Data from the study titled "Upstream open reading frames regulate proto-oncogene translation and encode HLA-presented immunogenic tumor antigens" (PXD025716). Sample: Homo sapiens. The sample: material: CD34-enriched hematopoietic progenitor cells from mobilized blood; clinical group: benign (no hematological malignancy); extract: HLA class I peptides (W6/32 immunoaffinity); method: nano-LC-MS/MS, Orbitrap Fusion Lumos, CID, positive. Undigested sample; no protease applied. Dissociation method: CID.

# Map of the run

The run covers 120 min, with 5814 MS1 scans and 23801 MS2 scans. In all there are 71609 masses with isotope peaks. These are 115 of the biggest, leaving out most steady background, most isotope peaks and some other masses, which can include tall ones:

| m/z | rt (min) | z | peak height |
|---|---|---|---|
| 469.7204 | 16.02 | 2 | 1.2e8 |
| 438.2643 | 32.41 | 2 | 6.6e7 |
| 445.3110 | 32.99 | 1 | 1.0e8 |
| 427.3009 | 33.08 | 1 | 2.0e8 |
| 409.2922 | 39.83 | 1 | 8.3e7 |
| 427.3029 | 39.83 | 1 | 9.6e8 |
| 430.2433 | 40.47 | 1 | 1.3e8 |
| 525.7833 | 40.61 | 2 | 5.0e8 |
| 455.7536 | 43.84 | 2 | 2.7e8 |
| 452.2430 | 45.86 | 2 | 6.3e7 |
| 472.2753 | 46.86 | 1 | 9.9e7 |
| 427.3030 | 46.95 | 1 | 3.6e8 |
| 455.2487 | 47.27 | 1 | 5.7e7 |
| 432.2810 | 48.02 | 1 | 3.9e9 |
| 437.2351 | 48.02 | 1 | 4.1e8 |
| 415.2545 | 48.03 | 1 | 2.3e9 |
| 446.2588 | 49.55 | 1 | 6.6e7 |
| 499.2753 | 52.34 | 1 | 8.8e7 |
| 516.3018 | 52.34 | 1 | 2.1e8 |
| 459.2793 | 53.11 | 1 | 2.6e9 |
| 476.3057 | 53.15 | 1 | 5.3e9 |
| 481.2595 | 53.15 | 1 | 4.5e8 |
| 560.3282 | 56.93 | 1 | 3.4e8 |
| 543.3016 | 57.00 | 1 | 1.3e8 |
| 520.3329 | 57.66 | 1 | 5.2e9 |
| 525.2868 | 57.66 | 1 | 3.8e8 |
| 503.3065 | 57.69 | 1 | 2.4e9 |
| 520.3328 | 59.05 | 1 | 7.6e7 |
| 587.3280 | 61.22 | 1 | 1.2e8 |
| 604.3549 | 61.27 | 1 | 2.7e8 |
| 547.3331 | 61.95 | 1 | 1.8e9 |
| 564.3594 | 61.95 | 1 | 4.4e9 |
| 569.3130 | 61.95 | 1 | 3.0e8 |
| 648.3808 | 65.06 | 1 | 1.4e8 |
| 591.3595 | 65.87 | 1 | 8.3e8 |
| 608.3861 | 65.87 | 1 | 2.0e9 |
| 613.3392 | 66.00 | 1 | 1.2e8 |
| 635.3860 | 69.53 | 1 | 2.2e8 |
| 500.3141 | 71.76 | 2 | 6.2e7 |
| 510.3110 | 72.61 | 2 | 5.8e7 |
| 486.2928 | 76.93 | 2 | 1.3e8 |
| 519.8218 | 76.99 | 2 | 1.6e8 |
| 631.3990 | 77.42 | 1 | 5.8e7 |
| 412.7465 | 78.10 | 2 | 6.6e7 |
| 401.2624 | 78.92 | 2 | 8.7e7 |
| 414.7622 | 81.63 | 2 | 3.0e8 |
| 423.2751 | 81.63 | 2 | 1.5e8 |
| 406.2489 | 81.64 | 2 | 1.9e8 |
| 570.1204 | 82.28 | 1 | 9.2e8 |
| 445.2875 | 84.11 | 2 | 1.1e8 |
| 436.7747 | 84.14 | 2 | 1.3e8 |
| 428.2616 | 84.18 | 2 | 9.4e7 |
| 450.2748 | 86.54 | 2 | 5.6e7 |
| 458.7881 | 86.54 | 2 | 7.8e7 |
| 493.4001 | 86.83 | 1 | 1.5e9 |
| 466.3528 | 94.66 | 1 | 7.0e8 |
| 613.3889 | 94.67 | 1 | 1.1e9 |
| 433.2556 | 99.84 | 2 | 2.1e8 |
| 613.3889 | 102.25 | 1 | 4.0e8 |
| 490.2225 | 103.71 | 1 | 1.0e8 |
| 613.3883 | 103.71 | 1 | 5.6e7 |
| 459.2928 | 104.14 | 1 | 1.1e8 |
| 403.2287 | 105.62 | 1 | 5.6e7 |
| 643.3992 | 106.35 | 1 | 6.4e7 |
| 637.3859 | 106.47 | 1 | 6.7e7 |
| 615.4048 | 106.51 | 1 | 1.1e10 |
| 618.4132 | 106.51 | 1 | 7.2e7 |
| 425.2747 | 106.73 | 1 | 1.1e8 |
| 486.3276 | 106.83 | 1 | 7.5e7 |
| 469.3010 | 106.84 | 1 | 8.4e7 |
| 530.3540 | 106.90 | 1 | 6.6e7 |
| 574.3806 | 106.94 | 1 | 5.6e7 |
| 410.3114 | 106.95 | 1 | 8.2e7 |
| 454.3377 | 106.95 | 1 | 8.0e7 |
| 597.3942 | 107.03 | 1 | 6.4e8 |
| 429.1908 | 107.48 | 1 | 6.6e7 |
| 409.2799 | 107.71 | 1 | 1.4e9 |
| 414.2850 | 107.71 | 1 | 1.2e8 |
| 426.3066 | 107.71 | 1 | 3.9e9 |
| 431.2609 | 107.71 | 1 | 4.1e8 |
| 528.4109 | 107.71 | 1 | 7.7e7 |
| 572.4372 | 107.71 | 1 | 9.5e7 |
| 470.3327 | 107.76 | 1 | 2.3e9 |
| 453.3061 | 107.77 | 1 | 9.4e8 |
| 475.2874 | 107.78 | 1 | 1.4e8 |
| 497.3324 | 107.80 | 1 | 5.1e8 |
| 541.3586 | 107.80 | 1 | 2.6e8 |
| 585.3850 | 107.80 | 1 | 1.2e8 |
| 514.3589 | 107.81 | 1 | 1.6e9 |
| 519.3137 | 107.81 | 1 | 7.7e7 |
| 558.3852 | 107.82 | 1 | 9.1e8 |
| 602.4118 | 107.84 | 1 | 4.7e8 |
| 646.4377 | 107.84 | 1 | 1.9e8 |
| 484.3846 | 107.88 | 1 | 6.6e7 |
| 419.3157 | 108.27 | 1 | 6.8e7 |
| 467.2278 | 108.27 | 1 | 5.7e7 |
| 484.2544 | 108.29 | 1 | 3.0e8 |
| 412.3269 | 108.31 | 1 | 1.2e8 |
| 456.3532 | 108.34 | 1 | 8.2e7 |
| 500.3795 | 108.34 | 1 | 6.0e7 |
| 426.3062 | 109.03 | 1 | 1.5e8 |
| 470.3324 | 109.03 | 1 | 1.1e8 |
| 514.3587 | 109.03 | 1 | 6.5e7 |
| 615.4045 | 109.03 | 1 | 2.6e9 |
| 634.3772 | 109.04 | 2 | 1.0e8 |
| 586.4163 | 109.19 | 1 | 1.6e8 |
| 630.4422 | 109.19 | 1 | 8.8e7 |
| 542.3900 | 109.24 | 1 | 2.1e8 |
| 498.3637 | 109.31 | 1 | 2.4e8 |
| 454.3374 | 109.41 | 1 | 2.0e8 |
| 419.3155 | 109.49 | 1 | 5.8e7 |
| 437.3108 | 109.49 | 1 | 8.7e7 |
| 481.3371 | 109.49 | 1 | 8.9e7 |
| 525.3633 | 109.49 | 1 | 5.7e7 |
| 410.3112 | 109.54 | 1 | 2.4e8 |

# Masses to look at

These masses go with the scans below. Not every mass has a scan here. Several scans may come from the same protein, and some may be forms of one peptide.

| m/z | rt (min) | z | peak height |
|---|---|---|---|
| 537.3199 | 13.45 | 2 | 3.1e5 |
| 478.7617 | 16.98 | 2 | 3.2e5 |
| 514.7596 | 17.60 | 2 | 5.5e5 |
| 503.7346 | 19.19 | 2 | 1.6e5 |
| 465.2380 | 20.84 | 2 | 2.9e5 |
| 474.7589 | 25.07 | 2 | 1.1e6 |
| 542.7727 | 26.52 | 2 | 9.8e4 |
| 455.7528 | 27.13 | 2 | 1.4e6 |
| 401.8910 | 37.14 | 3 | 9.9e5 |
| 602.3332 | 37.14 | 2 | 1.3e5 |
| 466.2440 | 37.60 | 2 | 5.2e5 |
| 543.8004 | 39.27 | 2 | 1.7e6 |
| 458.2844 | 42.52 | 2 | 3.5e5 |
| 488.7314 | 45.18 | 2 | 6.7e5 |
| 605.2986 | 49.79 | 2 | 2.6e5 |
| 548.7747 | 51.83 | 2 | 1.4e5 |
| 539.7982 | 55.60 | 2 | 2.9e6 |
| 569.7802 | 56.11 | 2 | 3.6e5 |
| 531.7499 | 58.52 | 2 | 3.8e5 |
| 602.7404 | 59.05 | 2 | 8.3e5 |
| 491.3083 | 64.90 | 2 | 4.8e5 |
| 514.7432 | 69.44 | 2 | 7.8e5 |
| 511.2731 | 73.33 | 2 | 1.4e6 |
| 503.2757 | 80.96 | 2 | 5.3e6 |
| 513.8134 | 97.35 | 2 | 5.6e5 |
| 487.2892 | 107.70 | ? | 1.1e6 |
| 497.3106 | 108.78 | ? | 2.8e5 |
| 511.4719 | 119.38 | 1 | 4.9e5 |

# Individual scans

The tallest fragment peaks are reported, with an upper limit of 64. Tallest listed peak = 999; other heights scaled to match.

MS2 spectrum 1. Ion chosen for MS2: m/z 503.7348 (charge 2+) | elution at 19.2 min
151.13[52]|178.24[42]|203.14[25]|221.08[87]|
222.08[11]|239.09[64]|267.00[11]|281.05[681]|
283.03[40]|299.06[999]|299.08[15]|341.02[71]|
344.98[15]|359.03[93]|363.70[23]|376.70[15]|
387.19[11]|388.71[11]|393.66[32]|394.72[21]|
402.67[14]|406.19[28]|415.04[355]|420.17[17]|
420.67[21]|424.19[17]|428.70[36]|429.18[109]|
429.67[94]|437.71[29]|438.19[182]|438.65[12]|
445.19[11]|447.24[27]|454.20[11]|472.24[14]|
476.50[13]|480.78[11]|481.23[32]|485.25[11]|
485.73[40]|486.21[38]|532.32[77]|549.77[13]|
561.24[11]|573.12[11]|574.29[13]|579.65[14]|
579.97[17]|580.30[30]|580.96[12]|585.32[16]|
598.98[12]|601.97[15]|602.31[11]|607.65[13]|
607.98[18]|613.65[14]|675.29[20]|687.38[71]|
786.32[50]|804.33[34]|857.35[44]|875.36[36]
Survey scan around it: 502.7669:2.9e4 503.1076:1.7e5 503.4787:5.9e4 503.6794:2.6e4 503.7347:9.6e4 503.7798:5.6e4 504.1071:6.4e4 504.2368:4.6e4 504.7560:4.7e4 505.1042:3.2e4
Matches:
1. ERM[+15.9949]AGNEAL - 99%
From: Proline and serine-rich protein 2 (PROSER2, Q86WR7)
Labelled peaks: 203.14 y2+ | 393.66 b7-H2O++ | 402.67 b7++ | 429.18 b8-H2O++ | 429.67 b8-NH3++ | 438.19 b8++ | 486.21 b4-H2O+ | 561.24 b5+ | 675.29 b6+ | 786.32 b7-H2O+ | 804.33 b7+ | 857.35 b8-H2O+ | 875.36 b8+

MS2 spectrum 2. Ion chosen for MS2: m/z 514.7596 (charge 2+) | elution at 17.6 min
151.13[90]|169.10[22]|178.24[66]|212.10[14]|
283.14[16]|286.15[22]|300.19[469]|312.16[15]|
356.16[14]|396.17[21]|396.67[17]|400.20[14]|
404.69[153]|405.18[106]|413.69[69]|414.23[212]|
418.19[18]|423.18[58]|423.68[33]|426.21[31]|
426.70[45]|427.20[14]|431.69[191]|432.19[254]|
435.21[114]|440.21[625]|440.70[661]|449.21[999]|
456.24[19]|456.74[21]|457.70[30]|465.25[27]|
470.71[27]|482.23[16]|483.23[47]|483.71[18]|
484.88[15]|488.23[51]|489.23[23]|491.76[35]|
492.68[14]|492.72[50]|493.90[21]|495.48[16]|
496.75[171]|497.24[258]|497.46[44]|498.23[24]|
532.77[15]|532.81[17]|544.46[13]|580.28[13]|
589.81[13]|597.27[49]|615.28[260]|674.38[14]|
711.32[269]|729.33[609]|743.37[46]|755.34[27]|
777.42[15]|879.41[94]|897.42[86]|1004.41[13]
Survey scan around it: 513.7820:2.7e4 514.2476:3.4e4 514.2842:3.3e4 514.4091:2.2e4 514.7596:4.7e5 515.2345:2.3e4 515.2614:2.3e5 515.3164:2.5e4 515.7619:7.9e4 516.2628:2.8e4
Matches:
1. ERNSQNPAL - 99%
From: Intermembrane lipid transfer protein VPS13B (VPS13B, Q7Z7G8)
Labelled peaks: 169.10 internal PA | 212.10 internal NP | 283.14 internal NPA | 286.15 b2+ | 300.19 y3+ | 356.16 b6-H2O++ | 400.20 b3+ | 404.69 b7-H2O++ | 405.18 b7-NH3++ | 413.69 b7++ | 414.23 y4+ | 440.21 b8-H2O++ | 440.70 b8-NH3++ | 449.21 b8++ | 597.27 b5-H2O+ | 615.28 b5+ | 711.32 b6-H2O+ | 729.33 b6+ | 743.37 y7+ | 879.41 b8-H2O+ | 897.42 b8+

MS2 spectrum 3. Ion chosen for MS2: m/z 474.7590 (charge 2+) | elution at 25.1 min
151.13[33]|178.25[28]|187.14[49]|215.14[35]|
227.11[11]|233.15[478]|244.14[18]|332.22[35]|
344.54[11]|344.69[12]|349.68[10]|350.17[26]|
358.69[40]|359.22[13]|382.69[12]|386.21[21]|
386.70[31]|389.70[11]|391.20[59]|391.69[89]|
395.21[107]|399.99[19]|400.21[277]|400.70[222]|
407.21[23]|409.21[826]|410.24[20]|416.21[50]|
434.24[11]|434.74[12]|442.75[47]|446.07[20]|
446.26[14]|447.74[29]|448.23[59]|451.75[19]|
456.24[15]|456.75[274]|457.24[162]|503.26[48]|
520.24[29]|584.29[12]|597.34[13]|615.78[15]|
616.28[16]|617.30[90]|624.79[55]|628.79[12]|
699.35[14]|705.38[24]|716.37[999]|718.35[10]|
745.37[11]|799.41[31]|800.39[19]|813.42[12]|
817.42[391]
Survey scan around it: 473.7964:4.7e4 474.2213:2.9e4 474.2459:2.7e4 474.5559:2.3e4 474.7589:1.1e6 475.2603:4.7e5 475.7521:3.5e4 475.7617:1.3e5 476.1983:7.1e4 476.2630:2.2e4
Matches:
1. SRTSANVTI - 99%
From: Cytoskeleton-associated protein 2 (CKAP2, Q8WWK9)
Labelled peaks: 215.14 y2-H2O+ | 227.11 b2-NH3+ | 233.15 y2+ | 244.14 b2+ | 332.22 y3+ | 349.68 b7-H2O++ | 350.17 b7-NH3++ | 358.69 b7++ | 400.21 b8-H2O++ | 400.70 b8-NH3++ | 409.21 b8++ | 446.26 y4+ | 503.26 b5+ | 617.30 b6+ | 699.35 b7-NH3+ | 705.38 y7+ | 716.37 b7+ | 799.41 b8-H2O+ | 800.39 b8-NH3+ | 817.42 b8+

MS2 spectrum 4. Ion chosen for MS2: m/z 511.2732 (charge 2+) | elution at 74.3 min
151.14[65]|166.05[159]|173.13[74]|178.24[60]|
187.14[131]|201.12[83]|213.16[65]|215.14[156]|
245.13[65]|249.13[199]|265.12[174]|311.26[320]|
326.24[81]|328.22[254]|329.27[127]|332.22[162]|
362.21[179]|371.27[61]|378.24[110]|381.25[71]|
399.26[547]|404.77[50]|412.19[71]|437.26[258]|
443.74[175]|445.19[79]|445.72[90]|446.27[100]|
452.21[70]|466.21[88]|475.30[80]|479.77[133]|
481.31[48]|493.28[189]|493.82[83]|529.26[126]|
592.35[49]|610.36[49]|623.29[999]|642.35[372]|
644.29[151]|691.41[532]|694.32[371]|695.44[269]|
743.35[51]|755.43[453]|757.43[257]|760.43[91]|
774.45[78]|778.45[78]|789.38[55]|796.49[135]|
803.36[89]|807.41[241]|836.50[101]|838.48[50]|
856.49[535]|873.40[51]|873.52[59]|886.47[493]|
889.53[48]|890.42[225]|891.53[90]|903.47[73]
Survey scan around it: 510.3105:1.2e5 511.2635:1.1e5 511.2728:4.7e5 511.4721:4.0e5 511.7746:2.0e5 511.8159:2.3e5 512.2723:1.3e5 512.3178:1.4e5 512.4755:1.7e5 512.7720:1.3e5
Matches:
1. TLIAPNFVM[+15.9949] - 99%
From: Neutrophil elastase (ELANE, P08246)
Labelled peaks: 166.05 y1+ | 187.14 a2+ | 201.12 y2-CH4SO+ | 215.14 b2+ | 265.12 y2+ | 328.22 b3+ | 371.27 a4+ | 381.25 b4-H2O+ | 399.26 b4+ | 412.19 y3+ | 592.35 b6-H2O+ | 610.36 b6+ | 623.29 y5+ | 694.32 y6+ | 757.43 b7+ | 807.41 y7+ | 838.48 b8-H2O+ | 856.49 b8+ | 903.47 y8-NH3+
Looks chimeric with: EHVLLVSIL/2 at m/z 511.82, with 332.22 y3+ | 691.41 b6+ | 778.45 b7+ | 891.53 b8+

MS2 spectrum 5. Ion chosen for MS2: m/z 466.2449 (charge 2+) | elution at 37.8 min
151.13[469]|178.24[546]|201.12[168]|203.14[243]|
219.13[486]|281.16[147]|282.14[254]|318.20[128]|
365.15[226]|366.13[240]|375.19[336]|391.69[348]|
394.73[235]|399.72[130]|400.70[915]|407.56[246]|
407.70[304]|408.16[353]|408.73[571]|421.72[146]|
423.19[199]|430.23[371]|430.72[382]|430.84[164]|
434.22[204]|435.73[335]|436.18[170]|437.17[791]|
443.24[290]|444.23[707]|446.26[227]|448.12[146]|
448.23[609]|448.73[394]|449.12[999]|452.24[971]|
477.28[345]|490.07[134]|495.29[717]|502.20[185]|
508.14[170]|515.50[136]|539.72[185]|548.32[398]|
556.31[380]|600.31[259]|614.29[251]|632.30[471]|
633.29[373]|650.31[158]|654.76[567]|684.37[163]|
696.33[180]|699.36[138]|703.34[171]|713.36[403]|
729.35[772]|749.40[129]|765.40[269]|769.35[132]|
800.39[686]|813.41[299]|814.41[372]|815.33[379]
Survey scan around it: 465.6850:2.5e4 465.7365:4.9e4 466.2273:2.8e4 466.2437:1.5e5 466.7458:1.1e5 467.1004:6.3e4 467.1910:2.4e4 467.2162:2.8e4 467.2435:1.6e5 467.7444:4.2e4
Matches:
1. SLNGNQVTV - 90%
From: Glutamine and serine-rich protein 1 (QSER1, Q2KHR3)
Labelled peaks: 201.12 b2+ | 219.13 y2+ | 318.20 y3+ | 446.26 y4+ | 614.29 b6+ | 696.33 b7-NH3+ | 713.36 b7+ | 814.41 b8+

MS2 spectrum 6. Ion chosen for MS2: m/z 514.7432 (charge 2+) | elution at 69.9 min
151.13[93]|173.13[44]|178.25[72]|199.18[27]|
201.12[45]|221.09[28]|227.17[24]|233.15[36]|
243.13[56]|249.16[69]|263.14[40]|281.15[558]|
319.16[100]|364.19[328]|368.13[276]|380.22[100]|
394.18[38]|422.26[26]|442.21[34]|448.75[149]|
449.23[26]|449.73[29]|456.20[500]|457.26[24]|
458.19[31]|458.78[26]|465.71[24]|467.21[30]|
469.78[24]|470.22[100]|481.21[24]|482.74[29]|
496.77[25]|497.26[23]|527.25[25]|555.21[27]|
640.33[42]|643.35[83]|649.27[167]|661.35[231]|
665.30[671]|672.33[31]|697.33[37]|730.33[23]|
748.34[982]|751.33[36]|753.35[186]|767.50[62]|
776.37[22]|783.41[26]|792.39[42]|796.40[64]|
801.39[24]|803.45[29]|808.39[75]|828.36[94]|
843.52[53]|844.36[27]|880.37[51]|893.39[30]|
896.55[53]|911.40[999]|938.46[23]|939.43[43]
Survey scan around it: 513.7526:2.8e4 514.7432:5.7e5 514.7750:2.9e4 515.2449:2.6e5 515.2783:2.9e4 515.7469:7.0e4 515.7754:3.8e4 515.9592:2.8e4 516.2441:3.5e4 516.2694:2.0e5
Matches:
1. SLYPSIM[+15.9949]MA - 85%
2. SLYPSIMM[+15.9949]A - 15%
Positional isomers that this scan does not fully resolve.
From: DNA polymerase delta catalytic subunit (POLD1, P28340)
Labelled peaks under the best match: 173.13 a2+ | 201.12 b2+ | 221.09 y2+ | 364.19 b3+ | 368.13 y3+ | 481.21 y4+ | 482.74 precursor-CH4SO++ | 643.35 b6-H2O+ | 661.35 b6+ | 665.30 y6+ | 808.39 b7+ | 828.36 y7+ | 939.43 b8+
Looks chimeric with: ALMADM[+15.9949]VYV/2 at m/z 514.74, with 281.15 y2+ | 380.22 y3+ | 527.25 y4+ | 649.27 b6+ | 748.34 b7+ | 844.36 y7+ | 911.40 b8+

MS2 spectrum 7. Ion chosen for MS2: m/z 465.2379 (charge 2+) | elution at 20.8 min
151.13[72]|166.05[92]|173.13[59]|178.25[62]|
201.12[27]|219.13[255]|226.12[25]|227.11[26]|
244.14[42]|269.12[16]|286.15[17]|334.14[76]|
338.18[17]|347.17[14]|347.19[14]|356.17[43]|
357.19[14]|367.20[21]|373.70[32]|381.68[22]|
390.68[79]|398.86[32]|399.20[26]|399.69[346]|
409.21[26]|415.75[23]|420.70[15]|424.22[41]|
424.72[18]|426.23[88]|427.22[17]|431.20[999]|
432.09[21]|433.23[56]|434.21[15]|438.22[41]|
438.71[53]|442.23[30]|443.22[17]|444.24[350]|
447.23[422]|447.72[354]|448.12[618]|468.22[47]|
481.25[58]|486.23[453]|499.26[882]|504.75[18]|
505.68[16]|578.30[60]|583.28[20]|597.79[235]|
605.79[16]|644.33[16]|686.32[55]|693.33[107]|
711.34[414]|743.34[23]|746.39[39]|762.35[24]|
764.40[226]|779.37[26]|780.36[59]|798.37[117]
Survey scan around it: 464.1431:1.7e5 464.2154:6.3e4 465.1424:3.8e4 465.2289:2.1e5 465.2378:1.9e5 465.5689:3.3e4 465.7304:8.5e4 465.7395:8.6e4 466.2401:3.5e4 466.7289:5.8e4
Matches:
1. ERAEPQSL - 99%
From: Glutamine-dependent NAD(+) synthetase (NADSYN1, Q6IA69)
Labelled peaks: 201.12 y2-H2O+ | 219.13 y2+ | 269.12 b2-NH3+ | 286.15 b2+ | 347.17 b6-H2O++ | 347.19 y3+ | 356.17 b6++ | 357.19 b3+ | 390.68 b7-H2O++ | 399.69 b7++ | 426.23 y4-H2O+ | 427.22 y4-NH3+ | 444.24 y4+ | 468.22 b4-H2O+ | 486.23 b4+ | 583.28 b5+ | 644.33 y6+ | 693.33 b6-H2O+ | 711.34 b6+ | 780.36 b7-H2O+ | 798.37 b7+
Looks chimeric with: SRGPTPPAM[+15.9949]/2 at m/z 465.23, with 166.05 y1+ | 244.14 b2+ | 334.14 y3+ | 431.20 y4+ | 499.26 b5+ | 686.32 y7+ | 764.40 b8+

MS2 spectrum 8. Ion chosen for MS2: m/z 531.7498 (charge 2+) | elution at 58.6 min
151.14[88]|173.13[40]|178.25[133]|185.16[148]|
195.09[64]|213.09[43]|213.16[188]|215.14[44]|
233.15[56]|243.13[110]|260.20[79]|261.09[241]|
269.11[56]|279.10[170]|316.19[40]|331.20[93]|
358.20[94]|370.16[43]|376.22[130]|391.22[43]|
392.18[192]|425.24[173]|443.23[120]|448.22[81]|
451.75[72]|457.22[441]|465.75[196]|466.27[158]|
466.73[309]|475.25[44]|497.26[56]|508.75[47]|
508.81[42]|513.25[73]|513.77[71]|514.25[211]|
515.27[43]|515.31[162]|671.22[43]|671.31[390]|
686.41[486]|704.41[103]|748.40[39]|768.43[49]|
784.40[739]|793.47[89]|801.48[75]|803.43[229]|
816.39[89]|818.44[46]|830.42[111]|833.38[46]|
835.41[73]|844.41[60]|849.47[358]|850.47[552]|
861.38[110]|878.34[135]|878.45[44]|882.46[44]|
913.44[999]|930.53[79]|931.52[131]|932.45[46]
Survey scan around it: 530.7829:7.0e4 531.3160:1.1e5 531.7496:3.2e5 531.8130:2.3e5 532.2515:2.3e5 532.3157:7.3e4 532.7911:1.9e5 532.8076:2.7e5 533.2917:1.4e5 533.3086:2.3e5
Matches:
1. THADFVLEM - 90%
From: Neurolysin, mitochondrial (NLN, Q9BYT8)
Labelled peaks: 261.09 y2-H2O+ | 279.10 y2+ | 392.18 y3+ | 448.22 b8-H2O++ | 457.22 b8++ | 671.31 b6+ | 784.40 b7+ | 913.44 b8+
Looks chimeric with: VLYENALKL/2 at m/z 531.81, with 213.16 b2+ | 260.20 y2+ | 376.22 b3+ | 803.43 b7+ | 850.47 y7+ | 931.52 b8+

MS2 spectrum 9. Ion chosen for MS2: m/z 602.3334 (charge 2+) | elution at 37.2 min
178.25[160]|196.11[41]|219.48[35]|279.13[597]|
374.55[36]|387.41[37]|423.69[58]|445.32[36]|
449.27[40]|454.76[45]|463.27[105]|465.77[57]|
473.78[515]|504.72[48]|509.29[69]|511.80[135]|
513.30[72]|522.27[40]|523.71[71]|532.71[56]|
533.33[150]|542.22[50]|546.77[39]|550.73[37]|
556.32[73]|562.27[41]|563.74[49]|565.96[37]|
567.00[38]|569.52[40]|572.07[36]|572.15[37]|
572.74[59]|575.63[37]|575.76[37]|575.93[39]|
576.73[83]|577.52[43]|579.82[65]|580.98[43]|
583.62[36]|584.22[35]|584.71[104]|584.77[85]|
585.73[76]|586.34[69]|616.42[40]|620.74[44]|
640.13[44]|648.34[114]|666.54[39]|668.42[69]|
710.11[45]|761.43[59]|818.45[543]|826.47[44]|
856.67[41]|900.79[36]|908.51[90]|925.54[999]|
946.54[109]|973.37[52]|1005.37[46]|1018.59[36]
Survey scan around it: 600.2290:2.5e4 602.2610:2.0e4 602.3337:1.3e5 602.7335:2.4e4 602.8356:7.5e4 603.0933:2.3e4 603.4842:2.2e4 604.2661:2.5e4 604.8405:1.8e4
Matches:
1. WAKGIRNVPY - 99%
From: Large ribosomal subunit protein eL31 (RPL31, P62899)
Labelled peaks: 279.13 y2+ | 454.76 b8-NH3++ | 463.27 b8++ | 473.78 y8++ | 509.29 y9++ | 511.80 b9++ | 556.32 b5+ | 648.34 y5+ | 761.43 y6+ | 818.45 y7+ | 908.51 b8-NH3+ | 925.54 b8+ | 946.54 y8+

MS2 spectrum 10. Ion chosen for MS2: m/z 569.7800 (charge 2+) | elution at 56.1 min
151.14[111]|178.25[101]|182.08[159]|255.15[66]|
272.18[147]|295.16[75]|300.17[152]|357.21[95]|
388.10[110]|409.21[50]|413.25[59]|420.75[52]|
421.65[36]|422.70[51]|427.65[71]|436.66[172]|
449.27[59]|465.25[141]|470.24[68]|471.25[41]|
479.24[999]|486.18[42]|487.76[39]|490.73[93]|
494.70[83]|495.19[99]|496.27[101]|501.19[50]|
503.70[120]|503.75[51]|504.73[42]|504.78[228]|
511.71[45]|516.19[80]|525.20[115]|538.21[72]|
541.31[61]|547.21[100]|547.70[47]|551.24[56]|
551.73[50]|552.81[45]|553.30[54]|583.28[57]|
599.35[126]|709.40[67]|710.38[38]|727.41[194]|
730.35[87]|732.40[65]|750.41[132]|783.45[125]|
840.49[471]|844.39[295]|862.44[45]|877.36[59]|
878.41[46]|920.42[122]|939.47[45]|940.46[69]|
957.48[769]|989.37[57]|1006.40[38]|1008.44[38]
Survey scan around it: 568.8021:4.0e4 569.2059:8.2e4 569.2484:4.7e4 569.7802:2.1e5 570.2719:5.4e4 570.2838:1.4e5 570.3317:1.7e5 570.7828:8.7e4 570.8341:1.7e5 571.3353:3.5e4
Matches:
1. QPQQTFNIY - 98%
From: Stabilin-1 (STAB1, Q9NY15)
Labelled peaks: 182.08 y1+ | 295.16 y2+ | 409.21 y3+ | 583.28 b5+ | 730.35 b6+ | 844.39 b7+ | 939.47 b8-H2O+ | 940.46 b8-NH3+ | 957.48 b8+
Looks chimeric with: WLLQKNPQL/2 at m/z 570.33, with 300.17 b2+ | 357.21 y3+ | 413.25 b3+ | 471.25 y4+ | 541.31 b4+ | 599.35 y5+ | 727.41 y6+ | 783.45 b6+ | 840.49 y7+

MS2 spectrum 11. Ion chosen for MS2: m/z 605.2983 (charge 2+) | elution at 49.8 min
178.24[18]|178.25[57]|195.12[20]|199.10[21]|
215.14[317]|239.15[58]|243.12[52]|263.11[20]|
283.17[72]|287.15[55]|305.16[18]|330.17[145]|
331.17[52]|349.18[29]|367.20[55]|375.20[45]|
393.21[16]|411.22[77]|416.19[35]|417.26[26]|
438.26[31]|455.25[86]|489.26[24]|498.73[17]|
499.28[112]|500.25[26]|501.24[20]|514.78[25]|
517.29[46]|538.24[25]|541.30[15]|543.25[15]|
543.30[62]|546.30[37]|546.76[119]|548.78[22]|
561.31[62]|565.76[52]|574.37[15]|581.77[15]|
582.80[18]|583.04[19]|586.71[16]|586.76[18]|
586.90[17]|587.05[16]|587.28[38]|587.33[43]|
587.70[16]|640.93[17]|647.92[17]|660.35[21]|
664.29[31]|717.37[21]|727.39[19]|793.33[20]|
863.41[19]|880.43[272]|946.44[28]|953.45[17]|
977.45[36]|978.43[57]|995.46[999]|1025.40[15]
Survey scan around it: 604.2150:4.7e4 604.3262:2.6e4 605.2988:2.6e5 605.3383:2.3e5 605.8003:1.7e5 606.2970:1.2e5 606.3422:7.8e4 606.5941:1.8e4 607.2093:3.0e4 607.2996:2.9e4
Matches:
1. RIFENGYDPV - 99%
From: Neutrophil elastase (ELANE, P08246)
Labelled peaks: 215.14 y2+ | 330.17 y3+ | 417.26 b3+ | 538.24 b9-NH3++ | 546.30 b4+ | 546.76 b9++ | 660.35 b5+ | 664.29 y6+ | 717.37 b6+ | 793.33 y7+ | 863.41 b7-NH3+ | 880.43 b7+ | 977.45 b8-H2O+ | 978.43 b8-NH3+ | 995.46 b8+

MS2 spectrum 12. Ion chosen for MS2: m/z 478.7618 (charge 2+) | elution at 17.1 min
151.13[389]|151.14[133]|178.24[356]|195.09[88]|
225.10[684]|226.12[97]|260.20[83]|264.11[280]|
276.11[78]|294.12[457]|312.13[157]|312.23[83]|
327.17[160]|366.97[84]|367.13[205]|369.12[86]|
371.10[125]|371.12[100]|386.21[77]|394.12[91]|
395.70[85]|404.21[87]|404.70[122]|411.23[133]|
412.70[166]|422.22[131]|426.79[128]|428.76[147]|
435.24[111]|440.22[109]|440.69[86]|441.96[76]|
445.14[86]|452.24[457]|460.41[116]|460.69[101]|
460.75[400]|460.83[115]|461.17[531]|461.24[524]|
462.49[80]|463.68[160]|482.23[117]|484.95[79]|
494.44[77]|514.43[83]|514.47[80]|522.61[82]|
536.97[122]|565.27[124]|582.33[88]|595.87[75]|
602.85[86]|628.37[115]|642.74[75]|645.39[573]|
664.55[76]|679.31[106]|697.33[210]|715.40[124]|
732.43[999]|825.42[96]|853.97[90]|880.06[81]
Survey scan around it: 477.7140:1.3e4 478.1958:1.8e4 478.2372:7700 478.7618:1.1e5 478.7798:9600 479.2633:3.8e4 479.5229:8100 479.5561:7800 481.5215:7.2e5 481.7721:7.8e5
Matches:
1. SHSGITNKL - 99%
From: Sperm-associated antigen 5 (SPAG5, Q96R06)
Labelled peaks: 225.10 b2+ | 260.20 y2+ | 294.12 b3-H2O+ | 312.13 b3+ | 404.21 b8-H2O++ | 404.70 b8-NH3++ | 435.24 y8++ | 482.23 b5+ | 565.27 b6-H2O+ | 628.37 y6-NH3+ | 645.39 y6+ | 679.31 b7-H2O+ | 697.33 b7+ | 715.40 y7-NH3+ | 732.43 y7+ | 825.42 b8+

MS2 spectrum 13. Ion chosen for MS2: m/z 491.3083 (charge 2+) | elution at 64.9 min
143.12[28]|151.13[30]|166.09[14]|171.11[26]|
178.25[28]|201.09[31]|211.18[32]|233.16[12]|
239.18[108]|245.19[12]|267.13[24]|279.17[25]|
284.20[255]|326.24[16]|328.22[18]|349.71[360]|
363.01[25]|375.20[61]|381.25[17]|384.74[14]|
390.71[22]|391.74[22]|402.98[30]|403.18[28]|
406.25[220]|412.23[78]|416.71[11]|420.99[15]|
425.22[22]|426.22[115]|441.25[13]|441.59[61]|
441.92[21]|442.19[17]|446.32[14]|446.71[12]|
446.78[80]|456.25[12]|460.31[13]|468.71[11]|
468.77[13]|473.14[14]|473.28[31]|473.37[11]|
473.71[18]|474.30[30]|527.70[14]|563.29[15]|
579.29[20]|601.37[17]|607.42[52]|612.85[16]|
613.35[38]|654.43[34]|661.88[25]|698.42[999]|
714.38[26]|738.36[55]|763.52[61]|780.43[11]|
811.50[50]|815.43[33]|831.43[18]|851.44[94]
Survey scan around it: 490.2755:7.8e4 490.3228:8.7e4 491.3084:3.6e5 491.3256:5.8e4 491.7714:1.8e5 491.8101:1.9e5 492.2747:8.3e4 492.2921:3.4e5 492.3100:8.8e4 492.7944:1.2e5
Matches:
1. GLLPLLREA - 99%
From: Stabilin-1 (STAB1, Q9NY15)
Labelled peaks: 143.12 a2+ | 171.11 b2+ | 201.09 y2-H2O+ | 284.20 b3+ | 349.71 y6++ | 375.20 y3+ | 381.25 b4+ | 406.25 y7++ | 446.78 b8++ | 601.37 y5+ | 607.42 b6+ | 698.42 y6+ | 763.52 b7+ | 811.50 y7+

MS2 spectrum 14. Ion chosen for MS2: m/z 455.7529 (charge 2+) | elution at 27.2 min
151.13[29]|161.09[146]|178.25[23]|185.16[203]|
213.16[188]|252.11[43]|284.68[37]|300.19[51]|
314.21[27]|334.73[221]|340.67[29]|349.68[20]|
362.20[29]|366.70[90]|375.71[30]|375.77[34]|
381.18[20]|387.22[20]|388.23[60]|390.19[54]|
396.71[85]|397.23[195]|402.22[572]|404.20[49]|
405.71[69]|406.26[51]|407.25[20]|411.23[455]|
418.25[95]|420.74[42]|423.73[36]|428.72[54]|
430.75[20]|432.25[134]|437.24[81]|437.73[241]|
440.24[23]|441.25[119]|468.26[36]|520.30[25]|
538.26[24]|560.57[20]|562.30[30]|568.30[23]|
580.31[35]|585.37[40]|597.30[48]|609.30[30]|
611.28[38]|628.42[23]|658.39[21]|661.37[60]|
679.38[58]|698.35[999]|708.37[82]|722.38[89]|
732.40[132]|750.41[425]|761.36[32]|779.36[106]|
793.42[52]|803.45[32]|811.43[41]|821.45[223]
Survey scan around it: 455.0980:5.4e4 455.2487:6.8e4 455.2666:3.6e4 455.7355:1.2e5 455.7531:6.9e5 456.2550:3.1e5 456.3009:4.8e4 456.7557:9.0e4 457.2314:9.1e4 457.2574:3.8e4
Matches:
1. VLTEHVAAA - 99%
From: 5-hydroxymethyl-dUMP N-hydrolase (DNPH1, O43598)
Labelled peaks: 161.09 y2+ | 185.16 a2+ | 213.16 b2+ | 314.21 b3+ | 340.67 y7-H2O++ | 349.68 y7++ | 366.70 b7-H2O++ | 375.71 b7++ | 402.22 b8-H2O++ | 411.23 b8++ | 468.26 y5+ | 562.30 b5-H2O+ | 580.31 b5+ | 597.30 y6+ | 661.37 b6-H2O+ | 679.38 b6+ | 698.35 y7+ | 732.40 b7-H2O+ | 750.41 b7+ | 793.42 y8-H2O+ | 803.45 b8-H2O+ | 811.43 y8+ | 821.45 b8+

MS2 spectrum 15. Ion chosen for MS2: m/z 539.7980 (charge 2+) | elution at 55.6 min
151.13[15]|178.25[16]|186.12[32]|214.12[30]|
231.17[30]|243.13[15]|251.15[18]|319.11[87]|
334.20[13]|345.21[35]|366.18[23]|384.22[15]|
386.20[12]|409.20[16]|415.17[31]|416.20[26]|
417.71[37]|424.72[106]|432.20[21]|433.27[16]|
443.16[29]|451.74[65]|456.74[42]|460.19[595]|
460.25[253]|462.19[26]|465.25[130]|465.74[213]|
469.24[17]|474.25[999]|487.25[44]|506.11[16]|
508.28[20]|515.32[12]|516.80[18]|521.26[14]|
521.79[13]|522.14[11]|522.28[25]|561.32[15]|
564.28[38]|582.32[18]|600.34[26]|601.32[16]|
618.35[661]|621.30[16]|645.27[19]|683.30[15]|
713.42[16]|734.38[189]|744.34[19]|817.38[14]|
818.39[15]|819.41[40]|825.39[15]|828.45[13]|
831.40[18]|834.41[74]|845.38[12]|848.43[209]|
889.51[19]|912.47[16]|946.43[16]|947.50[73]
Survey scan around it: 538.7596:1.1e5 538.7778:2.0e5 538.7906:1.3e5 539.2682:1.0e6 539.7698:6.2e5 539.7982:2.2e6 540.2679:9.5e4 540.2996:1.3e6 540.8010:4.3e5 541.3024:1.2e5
Matches:
1. IHDPTGLNVL - 99%
From: Stabilin-1 (STAB1, Q9NY15)
Labelled peaks: 186.12 internal NV-CO | 214.12 internal NV | 231.17 y2+ | 251.15 b2+ | 345.21 y3+ | 366.18 b3+ | 384.22 internal GLNV | 386.20 internal TGLN | 416.20 b8-NH3++ | 424.72 b8++ | 465.25 b9-H2O++ | 465.74 b9-NH3++ | 474.25 b9++ | 515.32 y5+ | 564.28 b5+ | 582.32 internal PTGLNV | 621.30 b6+ | 713.42 y7+ | 734.38 b7+ | 828.45 y8+ | 831.40 b8-NH3+ | 848.43 b8+ | 947.50 b9+

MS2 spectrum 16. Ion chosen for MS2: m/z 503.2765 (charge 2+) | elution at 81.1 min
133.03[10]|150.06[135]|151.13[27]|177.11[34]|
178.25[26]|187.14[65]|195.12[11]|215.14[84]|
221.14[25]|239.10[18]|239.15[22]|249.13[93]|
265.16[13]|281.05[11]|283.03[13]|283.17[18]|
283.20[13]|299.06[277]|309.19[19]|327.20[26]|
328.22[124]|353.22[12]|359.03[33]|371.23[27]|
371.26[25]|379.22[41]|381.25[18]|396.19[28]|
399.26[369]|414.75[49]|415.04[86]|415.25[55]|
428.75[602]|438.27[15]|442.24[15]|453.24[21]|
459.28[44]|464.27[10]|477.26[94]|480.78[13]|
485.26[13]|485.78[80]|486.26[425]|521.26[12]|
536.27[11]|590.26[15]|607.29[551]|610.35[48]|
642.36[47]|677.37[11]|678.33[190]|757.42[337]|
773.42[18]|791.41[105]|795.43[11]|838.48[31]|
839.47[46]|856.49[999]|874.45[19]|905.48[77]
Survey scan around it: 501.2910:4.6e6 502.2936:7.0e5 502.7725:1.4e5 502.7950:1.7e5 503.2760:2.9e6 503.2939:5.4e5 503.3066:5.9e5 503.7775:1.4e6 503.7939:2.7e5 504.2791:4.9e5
Against scan 4, this peptide measures about 15.99 Da lighter. Shared peaks include that scan's b2+, b3+, b4+, b6+, b7+ and b8+. Shifted by that mass: that scan's y1+ to 150.06, y2+ to 249.13, y3+ to 396.19, y5+ to 607.29, y6+ to 678.33.
Matches:
1. TLIAPNFVM - 99%
From: Neutrophil elastase (ELANE, P08246)
Labelled peaks: 150.06 y1+ | 187.14 a2+ | 215.14 b2+ | 249.13 y2+ | 328.22 b3+ | 371.26 a4+ | 381.25 b4-H2O+ | 396.19 y3+ | 399.26 b4+ | 590.26 y5-NH3+ | 607.29 y5+ | 610.35 b6+ | 678.33 y6+ | 757.42 b7+ | 791.41 y7+ | 838.48 b8-H2O+ | 839.47 b8-NH3+ | 856.49 b8+

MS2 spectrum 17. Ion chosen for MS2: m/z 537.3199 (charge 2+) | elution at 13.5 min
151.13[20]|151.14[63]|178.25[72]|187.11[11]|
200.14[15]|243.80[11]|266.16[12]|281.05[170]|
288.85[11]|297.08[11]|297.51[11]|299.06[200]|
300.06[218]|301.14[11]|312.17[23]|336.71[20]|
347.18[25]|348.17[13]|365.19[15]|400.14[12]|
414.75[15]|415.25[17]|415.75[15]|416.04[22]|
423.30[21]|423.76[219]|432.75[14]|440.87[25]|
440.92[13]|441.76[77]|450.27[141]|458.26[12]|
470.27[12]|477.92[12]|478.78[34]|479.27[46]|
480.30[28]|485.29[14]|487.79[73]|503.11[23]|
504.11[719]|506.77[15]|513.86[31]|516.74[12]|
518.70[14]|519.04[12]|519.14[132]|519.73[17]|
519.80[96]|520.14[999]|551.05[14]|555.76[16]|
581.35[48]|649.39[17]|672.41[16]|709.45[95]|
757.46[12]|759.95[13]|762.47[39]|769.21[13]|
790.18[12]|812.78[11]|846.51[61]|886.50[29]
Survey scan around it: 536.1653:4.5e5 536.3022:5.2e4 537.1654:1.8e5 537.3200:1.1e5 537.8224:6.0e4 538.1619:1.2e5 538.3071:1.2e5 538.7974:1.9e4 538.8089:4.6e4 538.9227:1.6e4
Matches:
1. NIHKRIHGV - 99%
From: Large ribosomal subunit protein eL31 (RPL31, P62899)
Labelled peaks: 200.14 a2+ | 312.17 y3+ | 347.18 b3-H2O+ | 348.17 b3-NH3+ | 365.19 b3+ | 423.76 y7++ | 441.76 b7-NH3++ | 450.27 b7++ | 470.27 b8-NH3++ | 478.78 b8++ | 480.30 y8++ | 581.35 y5+ | 649.39 b5+ | 709.45 y6+ | 762.47 b6+ | 846.51 y7+

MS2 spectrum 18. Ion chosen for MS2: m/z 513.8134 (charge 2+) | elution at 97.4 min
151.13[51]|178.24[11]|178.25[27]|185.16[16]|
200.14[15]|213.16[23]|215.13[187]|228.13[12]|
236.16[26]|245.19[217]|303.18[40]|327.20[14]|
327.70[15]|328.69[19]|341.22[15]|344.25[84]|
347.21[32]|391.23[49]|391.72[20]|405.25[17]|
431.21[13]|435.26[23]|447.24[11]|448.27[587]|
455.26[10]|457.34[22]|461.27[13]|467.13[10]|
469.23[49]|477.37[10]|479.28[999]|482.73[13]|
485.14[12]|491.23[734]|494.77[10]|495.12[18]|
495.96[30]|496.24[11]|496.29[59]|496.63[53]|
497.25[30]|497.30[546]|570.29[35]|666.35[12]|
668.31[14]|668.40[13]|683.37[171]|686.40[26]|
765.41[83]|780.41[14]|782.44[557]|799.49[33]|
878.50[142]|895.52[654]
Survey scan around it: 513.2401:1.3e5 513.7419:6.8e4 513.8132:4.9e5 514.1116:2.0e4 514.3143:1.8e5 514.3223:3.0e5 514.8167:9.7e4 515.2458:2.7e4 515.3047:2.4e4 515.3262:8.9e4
Matches:
1. NLLNDIVIL - 99%
From: Neutrophil elastase (ELANE, P08246)
Labelled peaks: 200.14 a2+ | 228.13 b2+ | 245.19 y2+ | 341.22 b3+ | 344.25 y3+ | 455.26 b4+ | 457.34 y4+ | 570.29 b5+ | 666.35 b6-NH3+ | 668.40 y6-H2O+ | 683.37 b6+ | 686.40 y6+ | 765.41 b7-NH3+ | 782.44 b7+ | 799.49 y7+ | 878.50 b8-NH3+ | 895.52 b8+

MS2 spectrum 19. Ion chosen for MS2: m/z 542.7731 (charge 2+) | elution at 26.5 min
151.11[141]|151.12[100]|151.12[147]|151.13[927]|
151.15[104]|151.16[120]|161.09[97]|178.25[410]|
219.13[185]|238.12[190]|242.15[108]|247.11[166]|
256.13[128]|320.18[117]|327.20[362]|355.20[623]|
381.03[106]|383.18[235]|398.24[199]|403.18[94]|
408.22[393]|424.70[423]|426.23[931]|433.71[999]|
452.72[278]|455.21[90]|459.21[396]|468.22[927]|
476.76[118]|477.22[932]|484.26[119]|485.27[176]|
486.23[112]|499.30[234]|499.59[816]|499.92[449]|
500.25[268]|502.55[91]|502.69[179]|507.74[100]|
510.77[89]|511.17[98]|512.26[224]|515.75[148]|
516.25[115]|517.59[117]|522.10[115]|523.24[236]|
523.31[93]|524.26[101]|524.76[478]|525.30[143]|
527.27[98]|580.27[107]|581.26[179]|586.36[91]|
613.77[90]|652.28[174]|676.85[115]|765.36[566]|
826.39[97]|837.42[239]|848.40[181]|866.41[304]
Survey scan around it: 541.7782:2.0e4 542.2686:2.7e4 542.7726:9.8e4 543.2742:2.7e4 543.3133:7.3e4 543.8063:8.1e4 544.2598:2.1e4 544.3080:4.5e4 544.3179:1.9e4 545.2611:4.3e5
Matches:
1. HRNDELTSL - 99%
From: Protein Hook homolog 1 (HOOK1, Q9UJC3)
Labelled peaks: 219.13 y2+ | 320.18 y3+ | 383.18 b6++ | 424.70 b7-H2O++ | 433.71 b7++ | 468.22 b8-H2O++ | 477.22 b8++ | 523.24 b4+ | 652.28 b5+ | 765.36 b6+ | 848.40 b7-H2O+ | 866.41 b7+

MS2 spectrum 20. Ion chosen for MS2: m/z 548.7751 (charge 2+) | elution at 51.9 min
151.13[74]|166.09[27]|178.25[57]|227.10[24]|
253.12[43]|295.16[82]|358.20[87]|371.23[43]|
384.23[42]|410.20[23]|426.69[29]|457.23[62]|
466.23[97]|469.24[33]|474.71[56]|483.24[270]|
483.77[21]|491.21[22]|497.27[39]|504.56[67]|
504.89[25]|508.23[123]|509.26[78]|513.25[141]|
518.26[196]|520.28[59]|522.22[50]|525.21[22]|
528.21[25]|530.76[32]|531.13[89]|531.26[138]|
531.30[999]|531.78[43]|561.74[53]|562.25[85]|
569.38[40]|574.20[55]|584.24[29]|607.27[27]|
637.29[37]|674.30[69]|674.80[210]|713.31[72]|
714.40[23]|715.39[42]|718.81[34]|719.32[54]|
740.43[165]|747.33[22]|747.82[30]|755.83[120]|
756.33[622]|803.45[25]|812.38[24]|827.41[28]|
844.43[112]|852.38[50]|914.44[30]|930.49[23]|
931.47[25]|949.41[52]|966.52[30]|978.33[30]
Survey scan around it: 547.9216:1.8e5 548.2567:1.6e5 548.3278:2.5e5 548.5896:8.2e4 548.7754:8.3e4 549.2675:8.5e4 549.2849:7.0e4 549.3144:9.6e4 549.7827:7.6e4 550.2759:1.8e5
Matches:
1. QRVPSFESF - 90%
From: Protein C-ets-2 (ETS2, P15036)
Labelled peaks: 166.09 y1+ | 253.12 y2+ | 358.20 b6++ | 384.23 b3+ | 457.23 b8-H2O++ | 466.23 b8++ | 713.31 y6+ | 715.39 b6+ | 812.38 y7+ | 827.41 b7-NH3+ | 844.43 b7+ | 914.44 b8-NH3+ | 931.47 b8+

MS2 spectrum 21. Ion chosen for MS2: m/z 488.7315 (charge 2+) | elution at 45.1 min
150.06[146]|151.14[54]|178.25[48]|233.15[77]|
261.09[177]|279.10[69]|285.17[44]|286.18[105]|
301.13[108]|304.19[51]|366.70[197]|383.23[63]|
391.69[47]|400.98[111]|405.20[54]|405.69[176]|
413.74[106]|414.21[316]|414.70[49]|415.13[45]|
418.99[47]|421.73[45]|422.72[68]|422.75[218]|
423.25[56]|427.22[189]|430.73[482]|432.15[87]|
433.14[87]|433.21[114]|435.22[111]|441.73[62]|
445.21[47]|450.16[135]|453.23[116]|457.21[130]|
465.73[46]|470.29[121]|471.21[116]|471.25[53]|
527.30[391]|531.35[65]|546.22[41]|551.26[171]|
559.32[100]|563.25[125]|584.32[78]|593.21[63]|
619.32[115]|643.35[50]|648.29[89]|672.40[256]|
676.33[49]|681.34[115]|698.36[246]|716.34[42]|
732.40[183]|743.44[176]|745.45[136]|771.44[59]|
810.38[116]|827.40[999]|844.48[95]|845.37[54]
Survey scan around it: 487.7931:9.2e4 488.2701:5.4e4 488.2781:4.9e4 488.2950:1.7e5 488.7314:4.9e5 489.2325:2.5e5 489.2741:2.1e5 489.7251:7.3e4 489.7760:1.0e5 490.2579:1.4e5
Matches:
1. YHILGNEM - 99%
From: Kelch-like protein 24 (KLHL24, Q6TFL4)
Labelled peaks: 150.06 y1+ | 261.09 y2-H2O+ | 279.10 y2+ | 301.13 b2+ | 405.20 b7-H2O++ | 405.69 b7-NH3++ | 414.21 b3+ | 432.15 y4-H2O+ | 433.14 y4-NH3+ | 450.16 y4+ | 527.30 b4+ | 546.22 y5-NH3+ | 563.25 y5+ | 584.32 b5+ | 676.33 y6+ | 681.34 b6-NH3+ | 698.36 b6+ | 810.38 b7-NH3+ | 827.40 b7+

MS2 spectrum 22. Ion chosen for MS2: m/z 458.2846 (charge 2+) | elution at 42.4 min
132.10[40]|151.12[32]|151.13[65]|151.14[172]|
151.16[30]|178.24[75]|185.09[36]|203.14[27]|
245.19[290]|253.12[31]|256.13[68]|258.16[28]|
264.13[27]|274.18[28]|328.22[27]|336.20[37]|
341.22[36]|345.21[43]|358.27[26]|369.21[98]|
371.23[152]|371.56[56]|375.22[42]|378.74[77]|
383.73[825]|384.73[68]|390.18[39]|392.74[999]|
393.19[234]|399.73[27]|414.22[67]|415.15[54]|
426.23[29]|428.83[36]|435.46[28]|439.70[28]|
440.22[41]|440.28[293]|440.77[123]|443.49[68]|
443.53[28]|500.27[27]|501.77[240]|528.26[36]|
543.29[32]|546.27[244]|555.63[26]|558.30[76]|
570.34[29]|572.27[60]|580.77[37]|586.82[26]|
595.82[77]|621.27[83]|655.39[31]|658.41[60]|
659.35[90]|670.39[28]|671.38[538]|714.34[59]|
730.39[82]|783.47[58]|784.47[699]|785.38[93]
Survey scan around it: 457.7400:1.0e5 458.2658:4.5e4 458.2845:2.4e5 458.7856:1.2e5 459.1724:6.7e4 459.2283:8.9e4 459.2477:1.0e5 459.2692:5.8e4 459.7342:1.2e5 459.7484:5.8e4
Matches:
1. TRAQTLLL - 70%
2. RTVSNLIL - 20%
The evidence is split between these peptides.
From: Intermembrane lipid transfer protein VPS13B (VPS13B, Q7Z7G8), if the peptide is right
Labelled peaks under the best match: 132.10 y1+ | 245.19 y2+ | 258.16 b2+ | 328.22 internal TLL | 336.20 b6++ | 358.27 y3+ | 383.73 b7-H2O++ | 392.74 b7++ | 558.30 b5+ | 658.41 y6+ | 671.38 b6+ | 784.47 b7+
Looks chimeric with: TQNEVAAAL/2 at m/z 458.74, with 203.14 y2+ | 274.18 y3+ | 345.21 y4+ | 572.27 b5+ | 714.34 b7+ | 785.38 b8+

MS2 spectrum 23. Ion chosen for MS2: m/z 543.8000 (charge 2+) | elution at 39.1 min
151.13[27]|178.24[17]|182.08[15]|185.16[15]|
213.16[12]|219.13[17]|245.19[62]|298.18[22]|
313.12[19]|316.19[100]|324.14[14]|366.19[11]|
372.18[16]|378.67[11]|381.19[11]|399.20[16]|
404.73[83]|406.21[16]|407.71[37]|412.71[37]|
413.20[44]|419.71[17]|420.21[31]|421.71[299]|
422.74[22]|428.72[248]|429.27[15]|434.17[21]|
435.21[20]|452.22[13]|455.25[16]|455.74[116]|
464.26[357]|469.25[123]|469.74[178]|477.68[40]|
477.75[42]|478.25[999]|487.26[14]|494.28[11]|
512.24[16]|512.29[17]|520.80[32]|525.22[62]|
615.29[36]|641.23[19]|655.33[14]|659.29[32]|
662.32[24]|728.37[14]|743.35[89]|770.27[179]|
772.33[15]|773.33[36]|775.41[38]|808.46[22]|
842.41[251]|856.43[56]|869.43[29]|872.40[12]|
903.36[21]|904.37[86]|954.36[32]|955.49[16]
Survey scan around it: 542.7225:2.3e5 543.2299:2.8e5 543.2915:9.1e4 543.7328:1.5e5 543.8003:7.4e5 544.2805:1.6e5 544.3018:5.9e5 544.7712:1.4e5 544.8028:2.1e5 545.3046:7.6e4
Matches:
1. HKDAYQVIL - 99%
From: Apoptosis inhibitor 5 (API5, Q9BZZ5)
Labelled peaks: 185.16 internal VI-CO | 213.16 internal VI | 245.19 y2+ | 372.18 b6++ | 381.19 b3+ | 412.71 b7-H2O++ | 413.20 b7-NH3++ | 421.71 b7++ | 452.22 b4+ | 469.25 b8-H2O++ | 469.74 b8-NH3++ | 478.25 b8++ | 615.29 b5+ | 743.35 b6+ | 842.41 b7+
Looks chimeric with: WHSDDEPSL/2 at m/z 543.23, with 219.13 y2+ | 316.19 y3+ | 324.14 b2+ | 641.23 b5+ | 770.27 b6+ | 954.36 b8+

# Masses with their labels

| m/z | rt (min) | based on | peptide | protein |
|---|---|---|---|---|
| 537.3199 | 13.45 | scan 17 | NIHKRIHGV | RPL31 |
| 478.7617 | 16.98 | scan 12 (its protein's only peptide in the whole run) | SHSGITNKL | SPAG5 (rests on one peptide) |
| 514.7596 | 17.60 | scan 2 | ERNSQNPAL | VPS13B |
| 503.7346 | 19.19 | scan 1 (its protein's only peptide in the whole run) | ERM[+15.9949]AGNEAL | PROSER2 (rests on one peptide) |
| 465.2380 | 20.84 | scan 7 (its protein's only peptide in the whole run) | ERAEPQSL | NADSYN1 (rests on one peptide) |
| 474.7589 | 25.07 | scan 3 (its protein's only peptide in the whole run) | SRTSANVTI | CKAP2 (rests on one peptide) |
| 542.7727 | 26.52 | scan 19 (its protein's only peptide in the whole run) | HRNDELTSL | HOOK1 (rests on one peptide) |
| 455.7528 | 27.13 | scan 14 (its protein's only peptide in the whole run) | VLTEHVAAA | DNPH1 (rests on one peptide) |
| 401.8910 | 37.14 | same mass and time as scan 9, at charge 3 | WAKGIRNVPY | RPL31 |
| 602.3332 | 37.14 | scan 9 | WAKGIRNVPY | RPL31 |
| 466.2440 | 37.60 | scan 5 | SLNGNQVTV | QSER1 |
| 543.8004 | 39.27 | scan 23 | HKDAYQVIL | API5 |
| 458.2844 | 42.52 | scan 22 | TRAQTLLL (uncertain) | VPS13B, if the peptide is right |
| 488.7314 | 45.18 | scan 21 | YHILGNEM | KLHL24 |
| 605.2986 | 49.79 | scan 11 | RIFENGYDPV | ELANE |
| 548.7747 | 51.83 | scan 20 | QRVPSFESF | ETS2 |
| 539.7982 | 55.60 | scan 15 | IHDPTGLNVL | STAB1 |
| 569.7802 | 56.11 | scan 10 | QPQQTFNIY | STAB1 |
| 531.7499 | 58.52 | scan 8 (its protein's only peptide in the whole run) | THADFVLEM | NLN (rests on one peptide) |
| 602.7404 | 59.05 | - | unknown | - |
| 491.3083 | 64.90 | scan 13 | GLLPLLREA | STAB1 |
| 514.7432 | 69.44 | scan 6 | SLYPSIM[+15.9949]MA (site uncertain) | POLD1 |
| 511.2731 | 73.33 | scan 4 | TLIAPNFVM[+15.9949] | ELANE |
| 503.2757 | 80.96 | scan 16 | TLIAPNFVM | ELANE |
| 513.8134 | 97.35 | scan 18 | NLLNDIVIL | ELANE |
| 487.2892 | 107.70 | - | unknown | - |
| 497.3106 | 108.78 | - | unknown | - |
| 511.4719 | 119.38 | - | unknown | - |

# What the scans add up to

- Scans 4, 11, 16 and 18: 3 peptides of Neutrophil elastase (ELANE, P08246). These scans cover residues 58-66 and 103-121 of its 267 residues.
- Scans 9 and 17: 2 peptides of Large ribosomal subunit protein eL31 (RPL31, P62899). These scans cover residues 28-36 and 73-82 of its 125 residues.
- Scans 10, 13 and 15: 3 peptides of Stabilin-1 (STAB1, Q9NY15). These scans cover residues 468-476, 694-703 and 1748-1756 of its 2570 residues.